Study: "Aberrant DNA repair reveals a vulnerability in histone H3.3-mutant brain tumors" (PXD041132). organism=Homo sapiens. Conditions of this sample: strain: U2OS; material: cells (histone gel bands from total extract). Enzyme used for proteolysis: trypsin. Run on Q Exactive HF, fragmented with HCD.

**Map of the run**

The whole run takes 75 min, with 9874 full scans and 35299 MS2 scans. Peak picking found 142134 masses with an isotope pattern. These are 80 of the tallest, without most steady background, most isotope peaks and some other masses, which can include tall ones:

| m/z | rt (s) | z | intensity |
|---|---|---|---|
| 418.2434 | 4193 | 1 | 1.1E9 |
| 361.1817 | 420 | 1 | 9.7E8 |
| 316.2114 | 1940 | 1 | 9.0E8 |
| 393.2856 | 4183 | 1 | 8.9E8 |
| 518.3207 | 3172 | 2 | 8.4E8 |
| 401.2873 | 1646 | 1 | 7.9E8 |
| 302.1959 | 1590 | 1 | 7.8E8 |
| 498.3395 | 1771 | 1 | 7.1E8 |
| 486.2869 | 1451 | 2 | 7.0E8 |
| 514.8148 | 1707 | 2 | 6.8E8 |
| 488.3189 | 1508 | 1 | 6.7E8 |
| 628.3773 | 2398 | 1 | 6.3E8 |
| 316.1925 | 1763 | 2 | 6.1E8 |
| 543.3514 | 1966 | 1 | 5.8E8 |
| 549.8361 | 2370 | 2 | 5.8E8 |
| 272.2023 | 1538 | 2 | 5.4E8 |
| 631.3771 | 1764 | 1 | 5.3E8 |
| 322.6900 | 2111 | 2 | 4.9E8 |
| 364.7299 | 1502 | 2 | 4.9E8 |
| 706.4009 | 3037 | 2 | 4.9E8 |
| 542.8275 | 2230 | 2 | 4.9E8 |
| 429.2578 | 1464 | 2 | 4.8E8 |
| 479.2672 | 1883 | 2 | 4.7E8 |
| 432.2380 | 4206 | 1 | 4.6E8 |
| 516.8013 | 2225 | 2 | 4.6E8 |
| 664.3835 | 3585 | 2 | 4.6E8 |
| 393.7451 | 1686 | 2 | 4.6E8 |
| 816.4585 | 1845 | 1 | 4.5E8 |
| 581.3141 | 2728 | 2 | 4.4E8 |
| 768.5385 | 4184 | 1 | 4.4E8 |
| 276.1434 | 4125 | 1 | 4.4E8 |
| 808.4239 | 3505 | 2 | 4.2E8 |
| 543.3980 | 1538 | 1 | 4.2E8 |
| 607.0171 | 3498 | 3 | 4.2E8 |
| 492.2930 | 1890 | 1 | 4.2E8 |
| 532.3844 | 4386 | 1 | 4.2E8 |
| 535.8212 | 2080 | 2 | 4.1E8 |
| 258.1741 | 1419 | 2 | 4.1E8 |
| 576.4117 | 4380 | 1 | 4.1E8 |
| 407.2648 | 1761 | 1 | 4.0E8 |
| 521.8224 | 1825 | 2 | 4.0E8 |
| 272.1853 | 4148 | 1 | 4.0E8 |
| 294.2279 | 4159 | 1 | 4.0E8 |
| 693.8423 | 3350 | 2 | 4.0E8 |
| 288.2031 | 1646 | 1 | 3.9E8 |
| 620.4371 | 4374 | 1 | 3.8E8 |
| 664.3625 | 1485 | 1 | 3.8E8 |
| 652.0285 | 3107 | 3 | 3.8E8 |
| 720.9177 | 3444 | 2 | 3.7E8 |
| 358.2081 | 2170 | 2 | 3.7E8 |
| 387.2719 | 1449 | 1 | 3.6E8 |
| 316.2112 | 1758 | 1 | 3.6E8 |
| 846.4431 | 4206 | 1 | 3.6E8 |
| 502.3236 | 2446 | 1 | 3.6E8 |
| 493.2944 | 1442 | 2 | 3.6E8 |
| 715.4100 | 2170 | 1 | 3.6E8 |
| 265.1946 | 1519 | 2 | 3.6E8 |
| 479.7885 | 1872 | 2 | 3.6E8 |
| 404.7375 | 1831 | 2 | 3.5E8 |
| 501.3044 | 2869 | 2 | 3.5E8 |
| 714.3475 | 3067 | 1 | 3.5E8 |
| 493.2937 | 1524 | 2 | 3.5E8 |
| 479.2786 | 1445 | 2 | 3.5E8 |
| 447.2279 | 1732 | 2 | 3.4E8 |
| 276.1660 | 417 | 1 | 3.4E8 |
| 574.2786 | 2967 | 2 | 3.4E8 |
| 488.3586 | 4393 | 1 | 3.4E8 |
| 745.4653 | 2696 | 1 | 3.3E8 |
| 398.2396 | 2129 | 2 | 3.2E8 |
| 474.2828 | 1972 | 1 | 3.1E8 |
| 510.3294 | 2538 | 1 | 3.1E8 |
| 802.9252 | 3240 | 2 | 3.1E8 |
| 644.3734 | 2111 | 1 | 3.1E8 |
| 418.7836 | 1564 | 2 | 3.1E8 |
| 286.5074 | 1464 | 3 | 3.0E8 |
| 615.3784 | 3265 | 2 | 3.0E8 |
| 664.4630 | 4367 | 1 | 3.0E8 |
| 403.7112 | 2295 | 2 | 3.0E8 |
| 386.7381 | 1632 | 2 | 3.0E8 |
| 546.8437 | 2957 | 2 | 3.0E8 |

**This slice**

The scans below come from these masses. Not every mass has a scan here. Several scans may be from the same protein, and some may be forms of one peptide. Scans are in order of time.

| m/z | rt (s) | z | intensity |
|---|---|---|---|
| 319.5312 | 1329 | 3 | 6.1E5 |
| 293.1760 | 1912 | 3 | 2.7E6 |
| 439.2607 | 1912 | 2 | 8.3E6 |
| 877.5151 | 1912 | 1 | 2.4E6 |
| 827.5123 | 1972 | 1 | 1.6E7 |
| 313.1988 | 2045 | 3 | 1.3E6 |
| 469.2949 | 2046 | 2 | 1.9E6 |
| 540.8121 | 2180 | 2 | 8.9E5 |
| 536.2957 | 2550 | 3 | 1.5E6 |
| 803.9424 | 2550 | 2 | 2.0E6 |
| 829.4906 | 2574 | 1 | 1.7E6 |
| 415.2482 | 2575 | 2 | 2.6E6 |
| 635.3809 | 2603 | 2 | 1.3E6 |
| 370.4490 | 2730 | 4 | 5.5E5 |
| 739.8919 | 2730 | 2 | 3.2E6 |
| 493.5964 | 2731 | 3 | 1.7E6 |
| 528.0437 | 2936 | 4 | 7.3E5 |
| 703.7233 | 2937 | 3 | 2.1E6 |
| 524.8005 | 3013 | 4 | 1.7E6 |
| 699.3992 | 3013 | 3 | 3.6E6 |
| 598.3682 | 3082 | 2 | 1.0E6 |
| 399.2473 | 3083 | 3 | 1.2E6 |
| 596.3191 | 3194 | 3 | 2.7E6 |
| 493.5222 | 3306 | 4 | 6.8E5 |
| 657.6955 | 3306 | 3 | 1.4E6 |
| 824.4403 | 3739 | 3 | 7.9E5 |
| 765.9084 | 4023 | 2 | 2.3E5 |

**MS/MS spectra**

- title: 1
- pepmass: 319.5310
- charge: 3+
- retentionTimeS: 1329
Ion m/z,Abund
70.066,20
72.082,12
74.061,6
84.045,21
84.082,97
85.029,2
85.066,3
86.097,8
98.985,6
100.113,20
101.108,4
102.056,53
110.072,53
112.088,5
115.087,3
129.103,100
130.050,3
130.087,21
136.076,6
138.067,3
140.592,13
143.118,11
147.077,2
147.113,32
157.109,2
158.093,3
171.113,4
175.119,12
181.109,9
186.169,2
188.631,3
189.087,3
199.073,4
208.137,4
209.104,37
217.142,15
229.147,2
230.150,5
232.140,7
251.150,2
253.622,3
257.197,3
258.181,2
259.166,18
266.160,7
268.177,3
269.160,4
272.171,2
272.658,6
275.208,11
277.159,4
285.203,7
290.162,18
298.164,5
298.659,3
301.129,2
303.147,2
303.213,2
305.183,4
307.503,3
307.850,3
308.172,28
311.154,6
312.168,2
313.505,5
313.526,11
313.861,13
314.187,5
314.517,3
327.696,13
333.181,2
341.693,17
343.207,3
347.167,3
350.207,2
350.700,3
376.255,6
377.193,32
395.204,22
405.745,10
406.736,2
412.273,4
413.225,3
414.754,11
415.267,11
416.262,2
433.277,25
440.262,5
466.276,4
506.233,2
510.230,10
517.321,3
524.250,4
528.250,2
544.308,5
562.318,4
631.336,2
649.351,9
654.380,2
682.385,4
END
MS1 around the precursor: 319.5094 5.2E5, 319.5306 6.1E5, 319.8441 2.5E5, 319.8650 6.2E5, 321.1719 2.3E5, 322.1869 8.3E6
Marked peaks: 70.066 -> P immonium, 74.061 -> y1 2+, 84.082 -> K-NH3 immonium, 101.108 -> K immonium, 110.072 -> H immonium, 112.088 -> R-NH3 immonium, 129.103 -> y1-H2O, 130.087 -> y1-NH3, 136.076 -> Y immonium, 147.113 -> y1, 257.197 -> y2-H2O, 258.181 -> y2-NH3, 268.177 -> b2-NH3, 275.208 -> y2, 285.203 -> b2, 313.526 -> parent-H2O 3+, 313.861 -> parent-NH3 3+, 333.181 -> b5-NH3 2+, 341.693 -> b5 2+, 405.745 -> b6 2+, 412.273 -> y3, 682.385 -> b5
Leading candidate: RKPYHKK
Confidence: 0.80

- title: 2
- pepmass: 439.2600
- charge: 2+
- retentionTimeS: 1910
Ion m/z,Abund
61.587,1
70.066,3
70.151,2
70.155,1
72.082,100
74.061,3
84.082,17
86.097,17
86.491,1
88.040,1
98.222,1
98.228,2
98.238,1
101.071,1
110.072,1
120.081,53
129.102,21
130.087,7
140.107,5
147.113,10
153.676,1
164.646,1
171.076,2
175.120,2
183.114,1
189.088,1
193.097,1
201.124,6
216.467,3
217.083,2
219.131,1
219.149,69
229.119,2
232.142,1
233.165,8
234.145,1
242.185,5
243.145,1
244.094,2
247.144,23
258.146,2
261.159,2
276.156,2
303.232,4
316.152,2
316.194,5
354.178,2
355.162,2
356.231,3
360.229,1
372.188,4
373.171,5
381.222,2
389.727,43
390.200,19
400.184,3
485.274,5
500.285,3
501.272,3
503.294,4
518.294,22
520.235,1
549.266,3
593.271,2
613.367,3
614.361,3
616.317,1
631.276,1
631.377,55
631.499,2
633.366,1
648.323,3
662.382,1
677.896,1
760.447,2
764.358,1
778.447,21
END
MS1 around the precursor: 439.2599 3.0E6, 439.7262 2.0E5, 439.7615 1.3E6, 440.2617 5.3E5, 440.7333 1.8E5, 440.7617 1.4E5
Marked peaks: 72.082 -> V immonium, 84.082 -> K-NH3 immonium, 86.097 -> L/I immonium, 120.081 -> F immonium, 129.102 -> y1-H2O, 130.087 -> y1-NH3, 147.113 -> y1, 219.149 -> a2, 233.165 -> internal FL-CO, 242.185 -> internal LK, 243.145 -> internal KN, 244.094 -> internal NE, 247.144 -> b2, 258.146 -> y2-H2O, 261.159 -> internal FL, 276.156 -> y2, 316.194 -> y5 2+, 356.231 -> internal LKN, 360.229 -> b3, 372.188 -> y3-H2O, 373.171 -> y3-NH3, 389.727 -> y6 2+, 390.200 -> y3, 485.274 -> internal LKNE, 500.285 -> y4-H2O, 501.272 -> y4-NH3, 518.294 -> y4, 613.367 -> y5-H2O, 631.377 -> y5, 778.447 -> y6
Leading candidate: VFLKNEK
Confidence: 0.99

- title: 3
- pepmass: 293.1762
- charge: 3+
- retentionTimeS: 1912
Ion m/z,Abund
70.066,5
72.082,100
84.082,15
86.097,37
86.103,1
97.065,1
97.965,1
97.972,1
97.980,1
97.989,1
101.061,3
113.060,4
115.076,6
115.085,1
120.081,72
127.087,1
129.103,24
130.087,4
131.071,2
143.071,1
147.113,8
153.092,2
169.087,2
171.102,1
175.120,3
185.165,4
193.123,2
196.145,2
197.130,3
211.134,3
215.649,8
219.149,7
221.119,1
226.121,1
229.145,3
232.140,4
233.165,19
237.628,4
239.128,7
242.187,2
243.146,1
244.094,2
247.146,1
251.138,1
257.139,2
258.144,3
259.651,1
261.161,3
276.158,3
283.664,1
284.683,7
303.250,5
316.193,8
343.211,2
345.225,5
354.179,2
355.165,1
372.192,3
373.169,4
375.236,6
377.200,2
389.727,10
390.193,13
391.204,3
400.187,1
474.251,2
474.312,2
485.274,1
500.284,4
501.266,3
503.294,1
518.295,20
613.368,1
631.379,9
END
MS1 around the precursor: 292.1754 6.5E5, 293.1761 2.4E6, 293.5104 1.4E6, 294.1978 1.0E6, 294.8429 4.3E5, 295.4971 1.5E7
Same neutral mass as scan 2, in a different charge state and at about the same time. Shared peaks include that scan's b2, y1, y2, y4, y5, y5 2+ and y6 2+.
Marked peaks: 72.082 -> V immonium, 84.082 -> K-NH3 immonium, 86.097 -> L/I immonium, 120.081 -> F immonium, 129.103 -> y1-H2O, 130.087 -> y1-NH3, 147.113 -> y1, 219.149 -> a2, 233.165 -> internal FL-CO, 242.187 -> internal LK, 243.146 -> internal KN, 244.094 -> internal NE, 247.146 -> b2, 251.138 -> y4-NH3 2+, 258.144 -> y2-H2O, 259.651 -> y4 2+, 261.161 -> internal FL, 276.158 -> y2, 316.193 -> y5 2+, 372.192 -> y3-H2O, 373.169 -> y3-NH3, 389.727 -> y6 2+, 485.274 -> internal LKNE, 500.284 -> y4-H2O, 501.266 -> y4-NH3, 518.295 -> y4, 613.368 -> y5-H2O, 631.379 -> y5
Leading candidate: VFLKNEK
Confidence: 0.99

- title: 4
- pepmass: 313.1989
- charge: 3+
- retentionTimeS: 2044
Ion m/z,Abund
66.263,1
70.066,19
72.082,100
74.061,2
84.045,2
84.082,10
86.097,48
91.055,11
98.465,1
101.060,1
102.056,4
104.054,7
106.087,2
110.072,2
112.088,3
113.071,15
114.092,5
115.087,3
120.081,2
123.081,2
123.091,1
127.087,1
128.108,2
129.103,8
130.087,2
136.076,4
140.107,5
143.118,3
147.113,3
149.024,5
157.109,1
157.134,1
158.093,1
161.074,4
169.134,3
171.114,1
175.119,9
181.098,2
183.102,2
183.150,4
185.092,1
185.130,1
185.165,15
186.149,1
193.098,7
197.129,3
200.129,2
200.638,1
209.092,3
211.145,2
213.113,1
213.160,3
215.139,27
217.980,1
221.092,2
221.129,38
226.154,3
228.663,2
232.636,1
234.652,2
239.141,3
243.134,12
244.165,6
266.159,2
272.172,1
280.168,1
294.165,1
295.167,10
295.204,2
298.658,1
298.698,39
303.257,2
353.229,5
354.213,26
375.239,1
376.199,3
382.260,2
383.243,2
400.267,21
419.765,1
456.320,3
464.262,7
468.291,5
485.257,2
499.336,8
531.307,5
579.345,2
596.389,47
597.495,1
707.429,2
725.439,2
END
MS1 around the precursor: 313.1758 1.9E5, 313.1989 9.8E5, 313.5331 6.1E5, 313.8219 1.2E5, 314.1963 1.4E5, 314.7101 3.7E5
Marked peaks: 70.066 -> P immonium, 72.082 -> V immonium, 74.061 -> y1 2+, 84.045 -> E-H2O immonium, 84.082 -> K-NH3 immonium, 86.097 -> L/I immonium, 102.056 -> E immonium, 112.088 -> R-NH3 immonium, 129.103 -> y1-H2O, 130.087 -> y1-NH3, 147.113 -> y1, 169.134 -> internal PV-CO, 185.165 -> a2, 197.129 -> internal PV, 200.638 -> y3 2+, 213.160 -> b2, 215.139 -> internal LE-CO, 226.154 -> y2-H2O, 243.134 -> internal LE, 244.165 -> y2, 298.698 -> y5 2+, 353.229 -> internal PVR, 354.213 -> y6-H2O 2+, 382.260 -> y3-H2O, 383.243 -> y3-NH3, 400.267 -> y3, 419.765 -> y7 2+, 499.336 -> y4, 596.389 -> y5, 725.439 -> y6
Leading candidate: VLEPVRPK
Confidence: 0.99

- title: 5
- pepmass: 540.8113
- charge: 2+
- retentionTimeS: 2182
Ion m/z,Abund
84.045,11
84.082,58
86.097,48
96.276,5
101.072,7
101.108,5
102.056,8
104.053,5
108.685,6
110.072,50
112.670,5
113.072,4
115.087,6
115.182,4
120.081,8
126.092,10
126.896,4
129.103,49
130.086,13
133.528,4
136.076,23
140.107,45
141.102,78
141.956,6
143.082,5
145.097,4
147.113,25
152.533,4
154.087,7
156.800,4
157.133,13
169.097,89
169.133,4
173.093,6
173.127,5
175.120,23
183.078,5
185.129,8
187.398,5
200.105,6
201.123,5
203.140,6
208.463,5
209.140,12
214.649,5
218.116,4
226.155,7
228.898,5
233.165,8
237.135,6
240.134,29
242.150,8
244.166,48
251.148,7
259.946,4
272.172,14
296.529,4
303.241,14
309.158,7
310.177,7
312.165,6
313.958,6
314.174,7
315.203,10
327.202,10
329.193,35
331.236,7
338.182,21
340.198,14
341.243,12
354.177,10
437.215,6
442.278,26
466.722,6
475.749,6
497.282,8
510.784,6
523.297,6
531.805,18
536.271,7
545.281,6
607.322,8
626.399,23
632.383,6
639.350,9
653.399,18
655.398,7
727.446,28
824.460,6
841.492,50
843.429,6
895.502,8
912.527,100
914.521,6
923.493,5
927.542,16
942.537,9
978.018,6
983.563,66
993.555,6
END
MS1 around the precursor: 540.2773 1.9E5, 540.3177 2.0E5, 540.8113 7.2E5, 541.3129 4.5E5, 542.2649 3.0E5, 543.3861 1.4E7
Marked peaks: 86.097 -> L/I immonium, 115.087 -> internal AA-CO, 141.102 -> a2, 143.082 -> internal AA, 169.097 -> b2, 175.120 -> y1, 240.134 -> b3, 272.172 -> y2, 312.165 -> y3-NH3, 329.193 -> y3, 354.177 -> b4, 437.215 -> b5-H2O, 442.278 -> y4, 531.805 -> parent-H2O 2+, 626.399 -> y5, 639.350 -> b6, 727.446 -> y6, 824.460 -> y7-NH3, 841.492 -> y7, 895.502 -> y8-NH3, 912.527 -> y8, 983.563 -> y9
Leading candidate: PAANTK(prop)IGPR
Confidence: 0.90

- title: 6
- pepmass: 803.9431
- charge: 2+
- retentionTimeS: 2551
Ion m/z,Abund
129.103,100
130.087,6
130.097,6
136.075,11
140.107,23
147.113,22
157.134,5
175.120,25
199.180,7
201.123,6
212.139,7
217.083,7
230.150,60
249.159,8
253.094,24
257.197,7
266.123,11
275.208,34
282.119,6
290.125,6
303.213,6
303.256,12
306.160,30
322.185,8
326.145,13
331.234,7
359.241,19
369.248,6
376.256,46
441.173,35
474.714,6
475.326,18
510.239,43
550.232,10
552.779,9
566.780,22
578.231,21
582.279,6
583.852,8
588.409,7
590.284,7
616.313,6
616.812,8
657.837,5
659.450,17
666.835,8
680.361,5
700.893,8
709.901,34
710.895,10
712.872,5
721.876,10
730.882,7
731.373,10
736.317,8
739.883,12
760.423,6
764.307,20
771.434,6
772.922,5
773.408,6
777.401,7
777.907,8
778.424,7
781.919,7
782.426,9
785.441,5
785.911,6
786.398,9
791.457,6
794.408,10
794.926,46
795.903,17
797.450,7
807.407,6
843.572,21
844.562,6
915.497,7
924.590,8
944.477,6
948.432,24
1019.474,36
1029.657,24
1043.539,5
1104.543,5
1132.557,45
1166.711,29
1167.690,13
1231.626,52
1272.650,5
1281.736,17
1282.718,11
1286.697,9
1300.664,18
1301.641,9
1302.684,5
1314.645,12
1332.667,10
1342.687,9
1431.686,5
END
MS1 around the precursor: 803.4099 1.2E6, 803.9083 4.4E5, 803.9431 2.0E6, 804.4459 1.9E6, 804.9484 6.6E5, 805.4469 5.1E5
Marked peaks: 129.103 -> y1-H2O, 130.087 -> y1-NH3, 147.113 -> y1, 201.123 -> internal VT, 212.139 -> internal TK-H2O, 230.150 -> internal TK, 253.094 -> internal HD, 257.197 -> y2-H2O, 275.208 -> y2, 326.145 -> b3, 369.248 -> internal K(prop)AL, 376.256 -> y3, 441.173 -> b4, 474.714 -> b7 2+, 475.326 -> y4, 510.239 -> b8 2+, 566.780 -> b9 2+, 578.231 -> b5, 583.852 -> y9 2+, 588.409 -> y5, 616.313 -> b10 2+, 616.812 -> b10 2+ M+1, 657.837 -> b11-H2O 2+, 659.450 -> y6, 666.835 -> b11 2+, 700.893 -> y11-H2O 2+, 709.901 -> y11 2+, 721.876 -> b12-H2O 2+, 730.882 -> b12 2+, 736.317 -> a6, 760.423 -> y12 2+, 764.307 -> b6, 794.926 -> parent-H2O 2+, 843.572 -> y7, 948.432 -> b7, 1019.474 -> b8, 1029.657 -> y8, 1132.557 -> b9, 1166.711 -> y9, 1231.626 -> b10, 1281.736 -> y10, 1314.645 -> b11-H2O, 1332.667 -> b11
Leading candidate: STHDHWK(prop)ALVTKK
Confidence: 0.90

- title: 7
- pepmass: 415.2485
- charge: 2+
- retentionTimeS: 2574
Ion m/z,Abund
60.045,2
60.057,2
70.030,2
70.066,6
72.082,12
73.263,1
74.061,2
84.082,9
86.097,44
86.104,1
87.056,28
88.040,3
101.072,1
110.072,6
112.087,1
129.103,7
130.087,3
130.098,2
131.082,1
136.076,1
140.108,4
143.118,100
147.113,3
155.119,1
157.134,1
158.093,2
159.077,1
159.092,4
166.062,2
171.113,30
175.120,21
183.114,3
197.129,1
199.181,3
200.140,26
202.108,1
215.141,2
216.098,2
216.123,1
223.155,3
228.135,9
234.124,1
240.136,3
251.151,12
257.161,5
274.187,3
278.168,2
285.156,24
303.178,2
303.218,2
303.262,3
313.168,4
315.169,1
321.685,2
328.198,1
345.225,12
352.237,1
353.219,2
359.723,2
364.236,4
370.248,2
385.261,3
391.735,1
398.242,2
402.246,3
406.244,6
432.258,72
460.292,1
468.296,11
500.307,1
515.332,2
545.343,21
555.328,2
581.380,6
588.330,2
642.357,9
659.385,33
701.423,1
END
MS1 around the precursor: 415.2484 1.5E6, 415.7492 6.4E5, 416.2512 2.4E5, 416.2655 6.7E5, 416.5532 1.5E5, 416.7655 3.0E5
Marked peaks: 60.045 -> S immonium, 72.082 -> V immonium, 86.097 -> L/I immonium, 87.056 -> N immonium, 112.087 -> R-NH3 immonium, 131.082 -> internal SA-CO, 143.118 -> a2, 158.093 -> y1-NH3, 159.077 -> internal SA, 171.113 -> b2, 175.120 -> y1, 200.140 -> internal LN-CO, 228.135 -> internal LN, 257.161 -> a3, 274.187 -> y2, 285.156 -> b3, 315.169 -> internal NIS, 321.685 -> y6-NH3 2+, 328.198 -> y3-NH3, 345.225 -> y3, 370.248 -> a4, 398.242 -> b4, 406.244 -> parent-H2O 2+, 432.258 -> y4, 545.343 -> y5, 642.357 -> y6-NH3, 659.385 -> y6
Leading candidate: GLNISAVR
Confidence: 0.99

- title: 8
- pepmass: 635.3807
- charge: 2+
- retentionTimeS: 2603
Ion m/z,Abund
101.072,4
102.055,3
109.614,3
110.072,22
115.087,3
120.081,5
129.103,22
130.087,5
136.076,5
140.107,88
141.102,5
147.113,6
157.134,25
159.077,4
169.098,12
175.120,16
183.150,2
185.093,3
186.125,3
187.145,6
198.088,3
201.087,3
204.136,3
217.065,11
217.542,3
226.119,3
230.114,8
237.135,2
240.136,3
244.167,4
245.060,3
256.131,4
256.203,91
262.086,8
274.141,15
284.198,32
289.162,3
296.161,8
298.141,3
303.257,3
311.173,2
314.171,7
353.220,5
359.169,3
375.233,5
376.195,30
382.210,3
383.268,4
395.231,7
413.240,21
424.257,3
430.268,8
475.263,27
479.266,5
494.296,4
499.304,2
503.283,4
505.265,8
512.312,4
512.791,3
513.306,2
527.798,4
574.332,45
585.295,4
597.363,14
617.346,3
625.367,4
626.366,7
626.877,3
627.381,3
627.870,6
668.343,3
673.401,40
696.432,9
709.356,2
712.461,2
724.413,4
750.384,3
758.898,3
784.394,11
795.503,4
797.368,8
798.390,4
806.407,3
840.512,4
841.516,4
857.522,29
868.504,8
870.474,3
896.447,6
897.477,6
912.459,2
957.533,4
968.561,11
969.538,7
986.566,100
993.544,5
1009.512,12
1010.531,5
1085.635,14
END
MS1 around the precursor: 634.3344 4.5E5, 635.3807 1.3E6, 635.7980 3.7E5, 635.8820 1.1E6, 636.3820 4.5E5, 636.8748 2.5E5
Marked peaks: 102.055 -> E immonium, 157.134 -> a1, 175.120 -> y1, 256.203 -> a2, 284.198 -> b2, 289.162 -> y2, 296.161 -> internal EK(prop)-H2O, 314.171 -> internal EK(prop), 359.169 -> y3-NH3, 376.195 -> y3, 383.268 -> internal K(prop)VV, 395.231 -> b3-H2O, 413.240 -> b3, 475.263 -> y4, 512.312 -> internal VEK(prop)V, 574.332 -> y5, 597.363 -> b4, 673.401 -> y6, 696.432 -> b5, 795.503 -> b6, 857.522 -> y7, 968.561 -> y8-H2O, 969.538 -> y8-NH3, 986.566 -> y8, 1085.635 -> y9
Leading candidate: K(prop)VEK(prop)VVVSNR
Confidence: 0.90

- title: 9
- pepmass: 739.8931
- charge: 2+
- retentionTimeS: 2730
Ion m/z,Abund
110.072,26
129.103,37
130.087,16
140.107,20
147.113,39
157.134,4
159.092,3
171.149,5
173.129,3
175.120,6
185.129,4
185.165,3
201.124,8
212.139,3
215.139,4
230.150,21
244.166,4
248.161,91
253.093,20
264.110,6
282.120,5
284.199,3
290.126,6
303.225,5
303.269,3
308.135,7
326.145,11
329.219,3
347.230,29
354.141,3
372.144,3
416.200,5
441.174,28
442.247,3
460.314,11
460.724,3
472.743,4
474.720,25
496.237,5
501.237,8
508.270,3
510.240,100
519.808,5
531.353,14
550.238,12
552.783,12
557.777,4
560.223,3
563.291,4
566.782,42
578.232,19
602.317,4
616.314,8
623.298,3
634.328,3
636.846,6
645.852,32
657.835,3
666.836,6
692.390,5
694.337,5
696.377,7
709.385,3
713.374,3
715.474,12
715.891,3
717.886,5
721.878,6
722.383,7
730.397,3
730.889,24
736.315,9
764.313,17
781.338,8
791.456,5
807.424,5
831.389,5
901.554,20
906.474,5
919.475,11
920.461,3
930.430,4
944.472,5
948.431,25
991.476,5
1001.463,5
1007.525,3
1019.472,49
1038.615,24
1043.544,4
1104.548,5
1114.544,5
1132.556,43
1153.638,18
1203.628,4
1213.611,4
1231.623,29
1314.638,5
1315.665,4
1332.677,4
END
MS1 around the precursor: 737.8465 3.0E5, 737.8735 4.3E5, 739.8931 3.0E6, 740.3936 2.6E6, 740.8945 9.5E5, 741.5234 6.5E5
Relative to scan 6, the neutral mass is about 128.10 Da lighter. The peaks in common include scan 6's b8 2+, b9, b9 2+, b10, b10 2+, b11, b11 2+ and y1. Shifted by that mass: scan 6's y3 to 248.161 (y2 here), y4 to 347.230 (y3 here), y5 to 460.314 (y4 here), y6 to 531.353 (y5 here), y7 to 715.474 (y6 here).
Marked peaks: 110.072 -> H immonium, 129.103 -> y1-H2O, 130.087 -> y1-NH3, 147.113 -> y1, 157.134 -> internal AL-CO, 159.092 -> W immonium, 173.129 -> internal VT-CO, 185.129 -> internal AL, 201.124 -> internal VT, 230.150 -> y2-H2O, 248.161 -> y2, 253.093 -> internal HD, 284.199 -> internal ALV, 308.135 -> b3-H2O, 326.145 -> b3, 329.219 -> y3-H2O, 347.230 -> y3, 354.141 -> internal THD, 441.174 -> b4, 442.247 -> internal WK(prop)A, 460.314 -> y4, 474.720 -> b7 2+, 501.237 -> b8-H2O 2+, 508.270 -> internal HWK(prop), 510.240 -> b8 2+, 519.808 -> y8 2+, 531.353 -> y5, 550.238 -> a5, 557.777 -> b9-H2O 2+, 560.223 -> b5-H2O, 566.782 -> b9 2+, 578.232 -> b5, 616.314 -> b10 2+, 623.298 -> internal DHWK(prop), 636.846 -> y10-H2O 2+, 645.852 -> y10 2+, 657.835 -> b11-H2O 2+, 666.836 -> b11 2+, 696.377 -> y11 2+, 715.474 -> y6, 730.889 -> parent-H2O 2+, 736.315 -> a6, 764.313 -> b6, 901.554 -> y7, 930.430 -> b7-H2O, 948.431 -> b7, 991.476 -> a8, 1001.463 -> b8-H2O, 1019.472 -> b8, 1038.615 -> y8, 1114.544 -> b9-H2O, 1132.556 -> b9, 1153.638 -> y9, 1203.628 -> a10, 1213.611 -> b10-H2O, 1231.623 -> b10, 1332.677 -> b11
Leading candidate: STHDHWK(prop)ALVTK
Confidence: 0.90

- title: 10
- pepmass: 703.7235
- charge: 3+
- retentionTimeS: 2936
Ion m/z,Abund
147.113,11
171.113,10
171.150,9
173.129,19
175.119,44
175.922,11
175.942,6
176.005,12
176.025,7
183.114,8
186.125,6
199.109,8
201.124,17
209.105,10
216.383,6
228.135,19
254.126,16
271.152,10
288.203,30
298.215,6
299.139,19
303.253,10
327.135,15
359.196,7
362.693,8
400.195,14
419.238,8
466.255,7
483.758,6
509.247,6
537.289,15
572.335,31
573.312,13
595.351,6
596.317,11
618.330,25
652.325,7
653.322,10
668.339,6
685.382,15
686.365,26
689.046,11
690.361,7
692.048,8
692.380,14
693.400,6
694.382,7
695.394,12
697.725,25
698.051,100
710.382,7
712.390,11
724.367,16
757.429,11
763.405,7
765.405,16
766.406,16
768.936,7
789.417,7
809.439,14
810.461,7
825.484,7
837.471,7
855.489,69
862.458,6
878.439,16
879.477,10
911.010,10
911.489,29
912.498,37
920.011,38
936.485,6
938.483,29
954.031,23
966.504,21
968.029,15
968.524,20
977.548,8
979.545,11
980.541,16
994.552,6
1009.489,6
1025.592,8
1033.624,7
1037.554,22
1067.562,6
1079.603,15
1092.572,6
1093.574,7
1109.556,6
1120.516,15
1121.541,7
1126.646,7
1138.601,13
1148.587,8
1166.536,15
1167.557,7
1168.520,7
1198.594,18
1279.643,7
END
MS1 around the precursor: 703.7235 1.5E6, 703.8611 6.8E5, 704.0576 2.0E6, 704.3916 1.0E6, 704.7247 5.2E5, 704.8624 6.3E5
Marked peaks: 173.129 -> internal LS-CO, 175.119 -> y1, 183.114 -> internal LS-H2O, 201.124 -> internal LS, 228.135 -> internal VQ, 254.126 -> b2-NH3, 271.152 -> b2, 288.203 -> y2, 362.693 -> b6 2+, 400.195 -> b3, 419.238 -> b7 2+, 483.758 -> b8 2+, 572.335 -> y10 2+, 573.312 -> y5, 596.317 -> b5, 693.400 -> y12 2+, 697.725 -> parent-H2O 3+, 698.051 -> parent-NH3 3+, 712.390 -> y6-NH3, 757.429 -> y13 2+, 768.936 -> b13 2+, 837.471 -> b7, 855.489 -> y15 2+, 911.010 -> y16-H2O 2+, 911.489 -> b16 2+, 912.498 -> y8-NH3, 920.011 -> y16 2+, 966.504 -> b8, 968.029 -> b17 2+, 968.524 -> b17 2+ M+1, 1025.592 -> y9-NH3, 1067.562 -> b9, 1126.646 -> y10-NH3
Leading candidate: NREPVQLETLSIRGNNIR
Confidence: 0.99

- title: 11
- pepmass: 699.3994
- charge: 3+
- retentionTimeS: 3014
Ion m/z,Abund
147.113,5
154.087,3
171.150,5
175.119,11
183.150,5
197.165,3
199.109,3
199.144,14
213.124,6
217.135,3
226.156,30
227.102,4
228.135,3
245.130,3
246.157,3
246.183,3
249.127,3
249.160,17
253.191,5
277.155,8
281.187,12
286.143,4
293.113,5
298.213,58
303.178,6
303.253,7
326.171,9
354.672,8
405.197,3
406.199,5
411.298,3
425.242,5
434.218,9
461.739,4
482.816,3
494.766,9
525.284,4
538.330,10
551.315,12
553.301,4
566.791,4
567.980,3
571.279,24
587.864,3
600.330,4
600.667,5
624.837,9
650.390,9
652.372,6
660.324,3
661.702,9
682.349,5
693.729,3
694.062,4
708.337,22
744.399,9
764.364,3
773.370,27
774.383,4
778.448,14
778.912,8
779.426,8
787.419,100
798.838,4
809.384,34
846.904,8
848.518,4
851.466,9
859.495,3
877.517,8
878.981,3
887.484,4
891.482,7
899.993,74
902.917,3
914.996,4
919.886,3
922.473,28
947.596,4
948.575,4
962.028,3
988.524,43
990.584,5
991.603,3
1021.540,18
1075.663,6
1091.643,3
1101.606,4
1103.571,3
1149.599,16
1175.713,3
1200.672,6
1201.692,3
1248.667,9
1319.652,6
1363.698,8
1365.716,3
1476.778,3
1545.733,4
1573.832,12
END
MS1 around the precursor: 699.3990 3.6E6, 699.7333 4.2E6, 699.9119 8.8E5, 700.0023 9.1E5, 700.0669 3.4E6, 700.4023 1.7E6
Marked peaks: 175.119 -> y1, 226.156 -> internal PK, 228.135 -> internal VQ, 281.187 -> b2-NH3, 286.143 -> y4 2+, 298.213 -> b2, 303.178 -> y2, 326.171 -> internal PID, 354.672 -> y5 2+, 405.197 -> y6 2+, 425.242 -> internal PIDV, 434.218 -> y3, 461.739 -> y7 2+, 538.330 -> b9 2+, 553.301 -> internal PIDVQ, 566.791 -> y9-NH3 2+, 567.980 -> y14 3+, 571.279 -> y4, 587.864 -> b10 2+, 600.330 -> y15 3+, 600.667 -> y15 3+ M+1, 624.837 -> y10 2+, 650.390 -> internal PKPIDV, 652.372 -> internal PIDVQV, 661.702 -> y16 3+, 682.349 -> y11 2+, 693.729 -> parent-NH3 3+, 694.062 -> parent-NH3 3+ M+1, 708.337 -> y5, 778.912 -> y13-NH3 2+, 787.419 -> y13 2+, 809.384 -> y6, 851.466 -> y14 2+, 891.482 -> y15-NH3 2+, 899.993 -> y15 2+, 922.473 -> y7, 947.596 -> b8, 1021.540 -> y8, 1075.663 -> b9, 1149.599 -> y9, 1248.667 -> y10, 1363.698 -> y11, 1476.778 -> y12, 1573.832 -> y13
Leading candidate: LK(prop)PKPIDVQVITHHMQR
Confidence: 0.90

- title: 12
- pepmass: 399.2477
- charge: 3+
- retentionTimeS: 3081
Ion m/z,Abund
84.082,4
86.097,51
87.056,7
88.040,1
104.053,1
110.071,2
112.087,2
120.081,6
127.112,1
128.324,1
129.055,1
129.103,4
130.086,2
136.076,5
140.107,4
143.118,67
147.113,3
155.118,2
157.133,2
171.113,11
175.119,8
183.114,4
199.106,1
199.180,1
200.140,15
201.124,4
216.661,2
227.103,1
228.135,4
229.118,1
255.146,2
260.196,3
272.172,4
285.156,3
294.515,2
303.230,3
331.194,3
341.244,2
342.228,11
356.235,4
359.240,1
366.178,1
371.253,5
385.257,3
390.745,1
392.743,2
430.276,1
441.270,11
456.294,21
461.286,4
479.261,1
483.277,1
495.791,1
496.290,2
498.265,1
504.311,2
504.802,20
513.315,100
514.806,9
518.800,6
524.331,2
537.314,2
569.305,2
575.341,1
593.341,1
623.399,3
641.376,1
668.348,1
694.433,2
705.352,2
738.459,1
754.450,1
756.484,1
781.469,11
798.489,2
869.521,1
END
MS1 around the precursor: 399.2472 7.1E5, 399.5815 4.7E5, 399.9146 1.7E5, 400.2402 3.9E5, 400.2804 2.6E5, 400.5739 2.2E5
Relative to scan 7, the neutral mass is about 366.24 Da heavier. The peaks in common include that scan's b2, b3 and y1. Shifted by that mass: that scan's y4 to 798.489 (y7 here).
Marked peaks: 86.097 -> L/I immonium, 87.056 -> N immonium, 112.087 -> R-NH3 immonium, 143.118 -> a2, 171.113 -> b2, 175.119 -> y1, 183.114 -> internal IS-H2O, 200.140 -> internal LN-CO, 201.124 -> internal IS, 228.135 -> internal LN, 255.146 -> y2-NH3, 272.172 -> y2, 285.156 -> b3, 356.235 -> y6 2+, 385.257 -> y3, 390.745 -> y7-H2O 2+, 456.294 -> y8 2+, 504.311 -> y9-H2O 2+, 504.802 -> y9-NH3 2+, 513.315 -> y9 2+, 524.331 -> y4-NH3, 623.399 -> y5-NH3, 694.433 -> y6-NH3, 781.469 -> y7-NH3, 798.489 -> y7
Leading candidate: GLNISAVRLPR
Confidence: 0.99

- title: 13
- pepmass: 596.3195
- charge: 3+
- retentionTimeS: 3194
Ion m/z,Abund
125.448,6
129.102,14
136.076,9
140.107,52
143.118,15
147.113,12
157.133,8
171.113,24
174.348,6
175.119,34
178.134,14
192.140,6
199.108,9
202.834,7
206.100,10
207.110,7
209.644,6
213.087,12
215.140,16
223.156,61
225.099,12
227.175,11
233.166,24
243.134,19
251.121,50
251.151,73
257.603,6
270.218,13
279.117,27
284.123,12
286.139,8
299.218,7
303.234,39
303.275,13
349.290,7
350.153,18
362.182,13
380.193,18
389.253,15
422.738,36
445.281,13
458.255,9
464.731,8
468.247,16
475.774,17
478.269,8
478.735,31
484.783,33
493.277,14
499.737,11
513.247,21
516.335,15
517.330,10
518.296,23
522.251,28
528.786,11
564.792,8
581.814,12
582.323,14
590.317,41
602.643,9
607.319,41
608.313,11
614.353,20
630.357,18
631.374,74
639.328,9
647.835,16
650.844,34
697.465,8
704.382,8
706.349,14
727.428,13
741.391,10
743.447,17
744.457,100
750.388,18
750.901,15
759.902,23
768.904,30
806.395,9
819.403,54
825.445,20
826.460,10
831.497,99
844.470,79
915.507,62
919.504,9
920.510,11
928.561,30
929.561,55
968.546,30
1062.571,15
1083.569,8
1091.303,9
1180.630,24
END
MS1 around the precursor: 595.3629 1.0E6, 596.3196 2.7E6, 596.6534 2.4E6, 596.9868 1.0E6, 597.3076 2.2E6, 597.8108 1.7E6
Marked peaks: 175.119 -> y1, 213.087 -> internal PD, 215.140 -> internal TL, 223.156 -> a2, 225.099 -> internal HS, 227.175 -> internal II, 243.134 -> internal LE, 251.151 -> b2, 362.182 -> b3-H2O, 380.193 -> b3, 389.253 -> y3, 475.774 -> y8-H2O 2+, 478.735 -> b8 2+, 484.783 -> y8 2+, 493.277 -> b4, 513.247 -> b9-H2O 2+, 518.296 -> y4, 522.251 -> b9 2+, 581.814 -> y10-H2O 2+, 590.317 -> parent-H2O 3+, 607.319 -> b5, 614.353 -> y5-NH3, 631.374 -> y5, 639.328 -> y11-NH3 2+, 647.835 -> y11 2+, 704.382 -> b6, 727.428 -> y6-NH3, 744.457 -> y6, 750.388 -> b13 2+, 759.902 -> y13-H2O 2+, 768.904 -> y13 2+, 819.403 -> b7, 825.445 -> y14 2+, 831.497 -> y7, 968.546 -> y8, 1083.569 -> y9, 1180.630 -> y10
Leading candidate: HLEINPDHSIIETLR
Confidence: 0.99

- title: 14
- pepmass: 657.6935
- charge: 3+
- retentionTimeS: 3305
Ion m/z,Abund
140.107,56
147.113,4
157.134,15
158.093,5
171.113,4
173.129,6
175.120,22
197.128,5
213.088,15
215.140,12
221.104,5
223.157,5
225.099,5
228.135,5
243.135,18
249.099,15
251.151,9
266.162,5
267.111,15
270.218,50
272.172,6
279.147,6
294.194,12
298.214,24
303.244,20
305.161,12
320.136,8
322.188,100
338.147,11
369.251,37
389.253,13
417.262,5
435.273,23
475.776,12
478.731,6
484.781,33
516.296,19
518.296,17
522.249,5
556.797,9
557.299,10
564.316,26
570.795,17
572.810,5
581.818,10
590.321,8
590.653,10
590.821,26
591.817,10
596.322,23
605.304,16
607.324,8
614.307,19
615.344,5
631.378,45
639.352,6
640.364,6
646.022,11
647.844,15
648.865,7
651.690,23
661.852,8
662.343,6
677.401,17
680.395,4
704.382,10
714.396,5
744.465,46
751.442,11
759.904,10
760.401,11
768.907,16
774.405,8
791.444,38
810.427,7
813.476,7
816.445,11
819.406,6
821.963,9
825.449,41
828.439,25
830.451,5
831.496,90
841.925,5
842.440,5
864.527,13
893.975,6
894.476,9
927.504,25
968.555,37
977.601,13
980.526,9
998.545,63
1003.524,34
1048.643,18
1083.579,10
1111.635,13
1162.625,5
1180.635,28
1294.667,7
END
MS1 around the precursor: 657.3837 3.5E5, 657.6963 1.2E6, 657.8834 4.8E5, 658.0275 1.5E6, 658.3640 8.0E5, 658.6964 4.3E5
Relative to scan 13, this peptide measures about 184.12 Da heavier. Recurring here: scan 13's y7, y8, y8 2+, y9, y10, y11 2+, y13 2+ and y14 2+. Moved by the same mass: that scan's b2 to 435.273 (b3 here), b3 to 564.316 (b4 here), b4 to 677.401 (b5 here), b5 to 791.444 (b6 here), b7 to 1003.524 (b8 here).
Marked peaks: 157.134 -> a1, 158.093 -> y1-NH3, 175.120 -> y1, 197.128 -> internal TL-H2O, 213.088 -> internal PD, 215.140 -> internal TL, 223.157 -> internal HL-CO, 225.099 -> internal HS, 228.135 -> internal IN, 243.135 -> internal LE, 251.151 -> internal HL, 294.194 -> a2, 305.161 -> b2-NH3, 322.188 -> b2, 389.253 -> y3, 417.262 -> b3-H2O, 435.273 -> b3, 475.776 -> y8-H2O 2+, 484.781 -> y8 2+, 518.296 -> y4, 564.316 -> b4, 570.795 -> b9 2+, 581.818 -> y10-H2O 2+, 590.821 -> y10 2+, 596.322 -> y15 3+, 605.304 -> b10-H2O 2+, 614.307 -> b10 2+, 631.378 -> y5, 647.844 -> y11 2+, 651.690 -> parent-H2O 3+, 661.852 -> b11-H2O 2+, 662.343 -> b11-NH3 2+, 677.401 -> b5, 704.382 -> y12 2+, 744.465 -> y6, 759.904 -> y13-H2O 2+, 760.401 -> y13-H2O 2+ M+1, 768.907 -> y13 2+, 791.444 -> b6, 816.445 -> y14-H2O 2+, 825.449 -> y14 2+, 831.496 -> y7, 842.440 -> b14 2+, 893.975 -> y15 2+, 894.476 -> y15 2+ M+1, 968.555 -> y8, 1003.524 -> b8, 1083.579 -> y9, 1162.625 -> y10-H2O, 1180.635 -> y10, 1294.667 -> y11
Leading candidate: K(prop)HLEINPDHSIIETLR
Confidence: 0.90

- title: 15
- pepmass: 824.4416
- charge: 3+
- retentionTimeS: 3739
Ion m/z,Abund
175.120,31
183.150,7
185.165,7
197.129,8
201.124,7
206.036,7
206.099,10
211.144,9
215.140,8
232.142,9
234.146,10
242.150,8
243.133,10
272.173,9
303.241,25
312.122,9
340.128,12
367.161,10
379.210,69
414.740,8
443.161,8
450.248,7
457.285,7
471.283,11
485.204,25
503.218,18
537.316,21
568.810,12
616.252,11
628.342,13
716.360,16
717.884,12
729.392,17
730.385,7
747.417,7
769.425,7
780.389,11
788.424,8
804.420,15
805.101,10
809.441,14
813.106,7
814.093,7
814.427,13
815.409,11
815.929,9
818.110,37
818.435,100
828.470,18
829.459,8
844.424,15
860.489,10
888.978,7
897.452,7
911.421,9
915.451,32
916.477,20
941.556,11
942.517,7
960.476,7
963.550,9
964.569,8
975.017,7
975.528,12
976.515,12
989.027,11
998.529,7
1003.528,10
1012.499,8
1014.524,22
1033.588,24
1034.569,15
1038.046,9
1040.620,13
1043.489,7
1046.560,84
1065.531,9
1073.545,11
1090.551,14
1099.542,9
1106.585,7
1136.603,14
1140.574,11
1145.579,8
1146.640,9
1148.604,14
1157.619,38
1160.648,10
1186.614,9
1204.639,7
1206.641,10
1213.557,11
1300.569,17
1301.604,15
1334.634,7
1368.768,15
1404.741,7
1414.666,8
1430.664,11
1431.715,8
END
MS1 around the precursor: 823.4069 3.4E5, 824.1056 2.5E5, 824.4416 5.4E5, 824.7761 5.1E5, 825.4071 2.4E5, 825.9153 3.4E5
Marked peaks: 175.120 -> y1, 232.142 -> y2, 379.210 -> y3, 414.740 -> b6 2+, 471.283 -> b7 2+, 780.389 -> y6-NH3, 818.110 -> parent-H2O 3+, 818.435 -> parent-NH3 3+, 828.470 -> b6, 911.421 -> y7-NH3, 941.556 -> b7, 989.027 -> b17 2+, 1038.046 -> b18-NH3 2+, 1040.620 -> b8, 1046.560 -> b18 2+, 1148.604 -> b20 2+, 1157.619 -> y20 2+, 1213.557 -> y11-NH3, 1300.569 -> y12-NH3, 1430.664 -> y13
Leading candidate: RPLYK(prop)NIVLSGGSTMFRDFGR picked at isotope +1
Confidence: 0.40

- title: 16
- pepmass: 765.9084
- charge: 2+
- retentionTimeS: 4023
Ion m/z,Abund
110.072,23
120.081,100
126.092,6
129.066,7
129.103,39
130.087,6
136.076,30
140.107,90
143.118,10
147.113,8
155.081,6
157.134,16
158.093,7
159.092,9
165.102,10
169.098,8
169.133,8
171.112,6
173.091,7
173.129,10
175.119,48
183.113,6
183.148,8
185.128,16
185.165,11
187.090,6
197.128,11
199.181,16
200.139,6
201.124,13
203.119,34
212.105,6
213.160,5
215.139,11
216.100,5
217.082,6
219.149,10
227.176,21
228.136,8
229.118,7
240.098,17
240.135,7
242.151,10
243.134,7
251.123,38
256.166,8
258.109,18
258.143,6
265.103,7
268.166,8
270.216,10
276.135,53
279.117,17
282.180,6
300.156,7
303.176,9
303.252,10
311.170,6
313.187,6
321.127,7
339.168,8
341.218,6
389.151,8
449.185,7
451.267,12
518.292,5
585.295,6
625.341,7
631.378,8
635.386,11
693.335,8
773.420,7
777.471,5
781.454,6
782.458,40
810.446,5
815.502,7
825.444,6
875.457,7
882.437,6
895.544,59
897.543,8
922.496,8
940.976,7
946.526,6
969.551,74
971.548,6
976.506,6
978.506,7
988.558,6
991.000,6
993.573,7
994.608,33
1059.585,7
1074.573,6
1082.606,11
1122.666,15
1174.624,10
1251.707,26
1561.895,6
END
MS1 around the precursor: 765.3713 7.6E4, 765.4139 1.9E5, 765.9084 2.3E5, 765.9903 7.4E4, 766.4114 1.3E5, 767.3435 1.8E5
Marked peaks: 120.081 -> F immonium, 136.076 -> Y immonium, 158.093 -> y1-NH3, 175.119 -> y1, 251.123 -> a2, 279.117 -> b2, 341.218 -> internal QVI, 389.151 -> internal MEQ, 451.267 -> y3, 635.386 -> y4, 782.458 -> y5, 895.544 -> y6, 994.608 -> y7, 1122.666 -> y8, 1251.707 -> y9
Leading candidate: FMEQVIFK(prop)YLR picked at isotope +1
Confidence: 0.90

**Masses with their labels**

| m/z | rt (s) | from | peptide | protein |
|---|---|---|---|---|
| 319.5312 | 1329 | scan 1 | RKPYHKK (uncertain) | RPS8, if the peptide is right |
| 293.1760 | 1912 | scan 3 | VFLKNEK | PPA1 |
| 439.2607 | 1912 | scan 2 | VFLKNEK | PPA1 |
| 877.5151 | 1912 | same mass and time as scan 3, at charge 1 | VFLKNEK | PPA1 |
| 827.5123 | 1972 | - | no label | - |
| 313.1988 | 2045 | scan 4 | VLEPVRPK | ADO |
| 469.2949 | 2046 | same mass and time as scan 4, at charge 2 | VLEPVRPK | ADO |
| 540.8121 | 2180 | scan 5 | PAANTK(prop)IGPR | RPS8 |
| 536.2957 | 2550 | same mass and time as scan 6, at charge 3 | STHDHWK(prop)ALVTKK | PPA1 |
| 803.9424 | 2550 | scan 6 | STHDHWK(prop)ALVTKK | PPA1 |
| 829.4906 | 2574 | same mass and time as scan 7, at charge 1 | GLNISAVR | EIF4B |
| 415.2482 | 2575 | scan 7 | GLNISAVR | EIF4B |
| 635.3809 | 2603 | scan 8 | K(prop)VEK(prop)VVVSNR | HSP90AA1 |
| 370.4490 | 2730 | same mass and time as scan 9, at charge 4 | STHDHWK(prop)ALVTK | PPA1 |
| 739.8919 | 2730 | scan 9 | STHDHWK(prop)ALVTK | PPA1 |
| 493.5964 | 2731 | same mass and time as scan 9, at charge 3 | STHDHWK(prop)ALVTK | PPA1 |
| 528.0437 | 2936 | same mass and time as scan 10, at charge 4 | NREPVQLETLSIRGNNIR | SNRPD1 |
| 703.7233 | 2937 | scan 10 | NREPVQLETLSIRGNNIR | SNRPD1 |
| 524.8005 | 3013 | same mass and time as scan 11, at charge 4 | LK(prop)PKPIDVQVITHHMQR | ACTR3 |
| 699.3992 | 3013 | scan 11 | LK(prop)PKPIDVQVITHHMQR | ACTR3 |
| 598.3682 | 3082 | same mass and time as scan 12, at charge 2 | GLNISAVRLPR | EIF4B |
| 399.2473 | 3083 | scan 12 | GLNISAVRLPR | EIF4B |
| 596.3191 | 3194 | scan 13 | HLEINPDHSIIETLR | HSP90AA1 |
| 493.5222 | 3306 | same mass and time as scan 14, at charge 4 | K(prop)HLEINPDHSIIETLR | HSP90AA1 |
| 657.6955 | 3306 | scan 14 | K(prop)HLEINPDHSIIETLR | HSP90AA1 |
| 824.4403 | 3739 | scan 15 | RPLYK(prop)NIVLSGGSTMFRDFGR picked at isotope +1 (only a guess) | ACTR3, if the peptide is right |
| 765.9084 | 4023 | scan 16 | FMEQVIFK(prop)YLR picked at isotope +1 | ACTR3 |

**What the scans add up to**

- Scans 2, 3, 6 and 9: 3 peptides of Inorganic pyrophosphatase (PPA1, Q15181). These scans cover residues 19-25 and 222-234 of its 289 residues.
- Scans 7 and 12: 2 peptides of Eukaryotic translation initiation factor 4B (EIF4B, P23588). These scans cover residues 118-128 of its 611 residues.
- Scans 8, 13 and 14: 3 peptides of Heat shock protein HSP 90-alpha (HSP90AA1, P07900). These scans cover residues 582-591 and 632-647 of its 732 residues.
- Scans 11 and 16: 2 peptides of Actin-related protein 3 (ACTR3, P61158). These scans cover residues 92-102 and 358-374 of its 418 residues. Scan 15 may belong here too.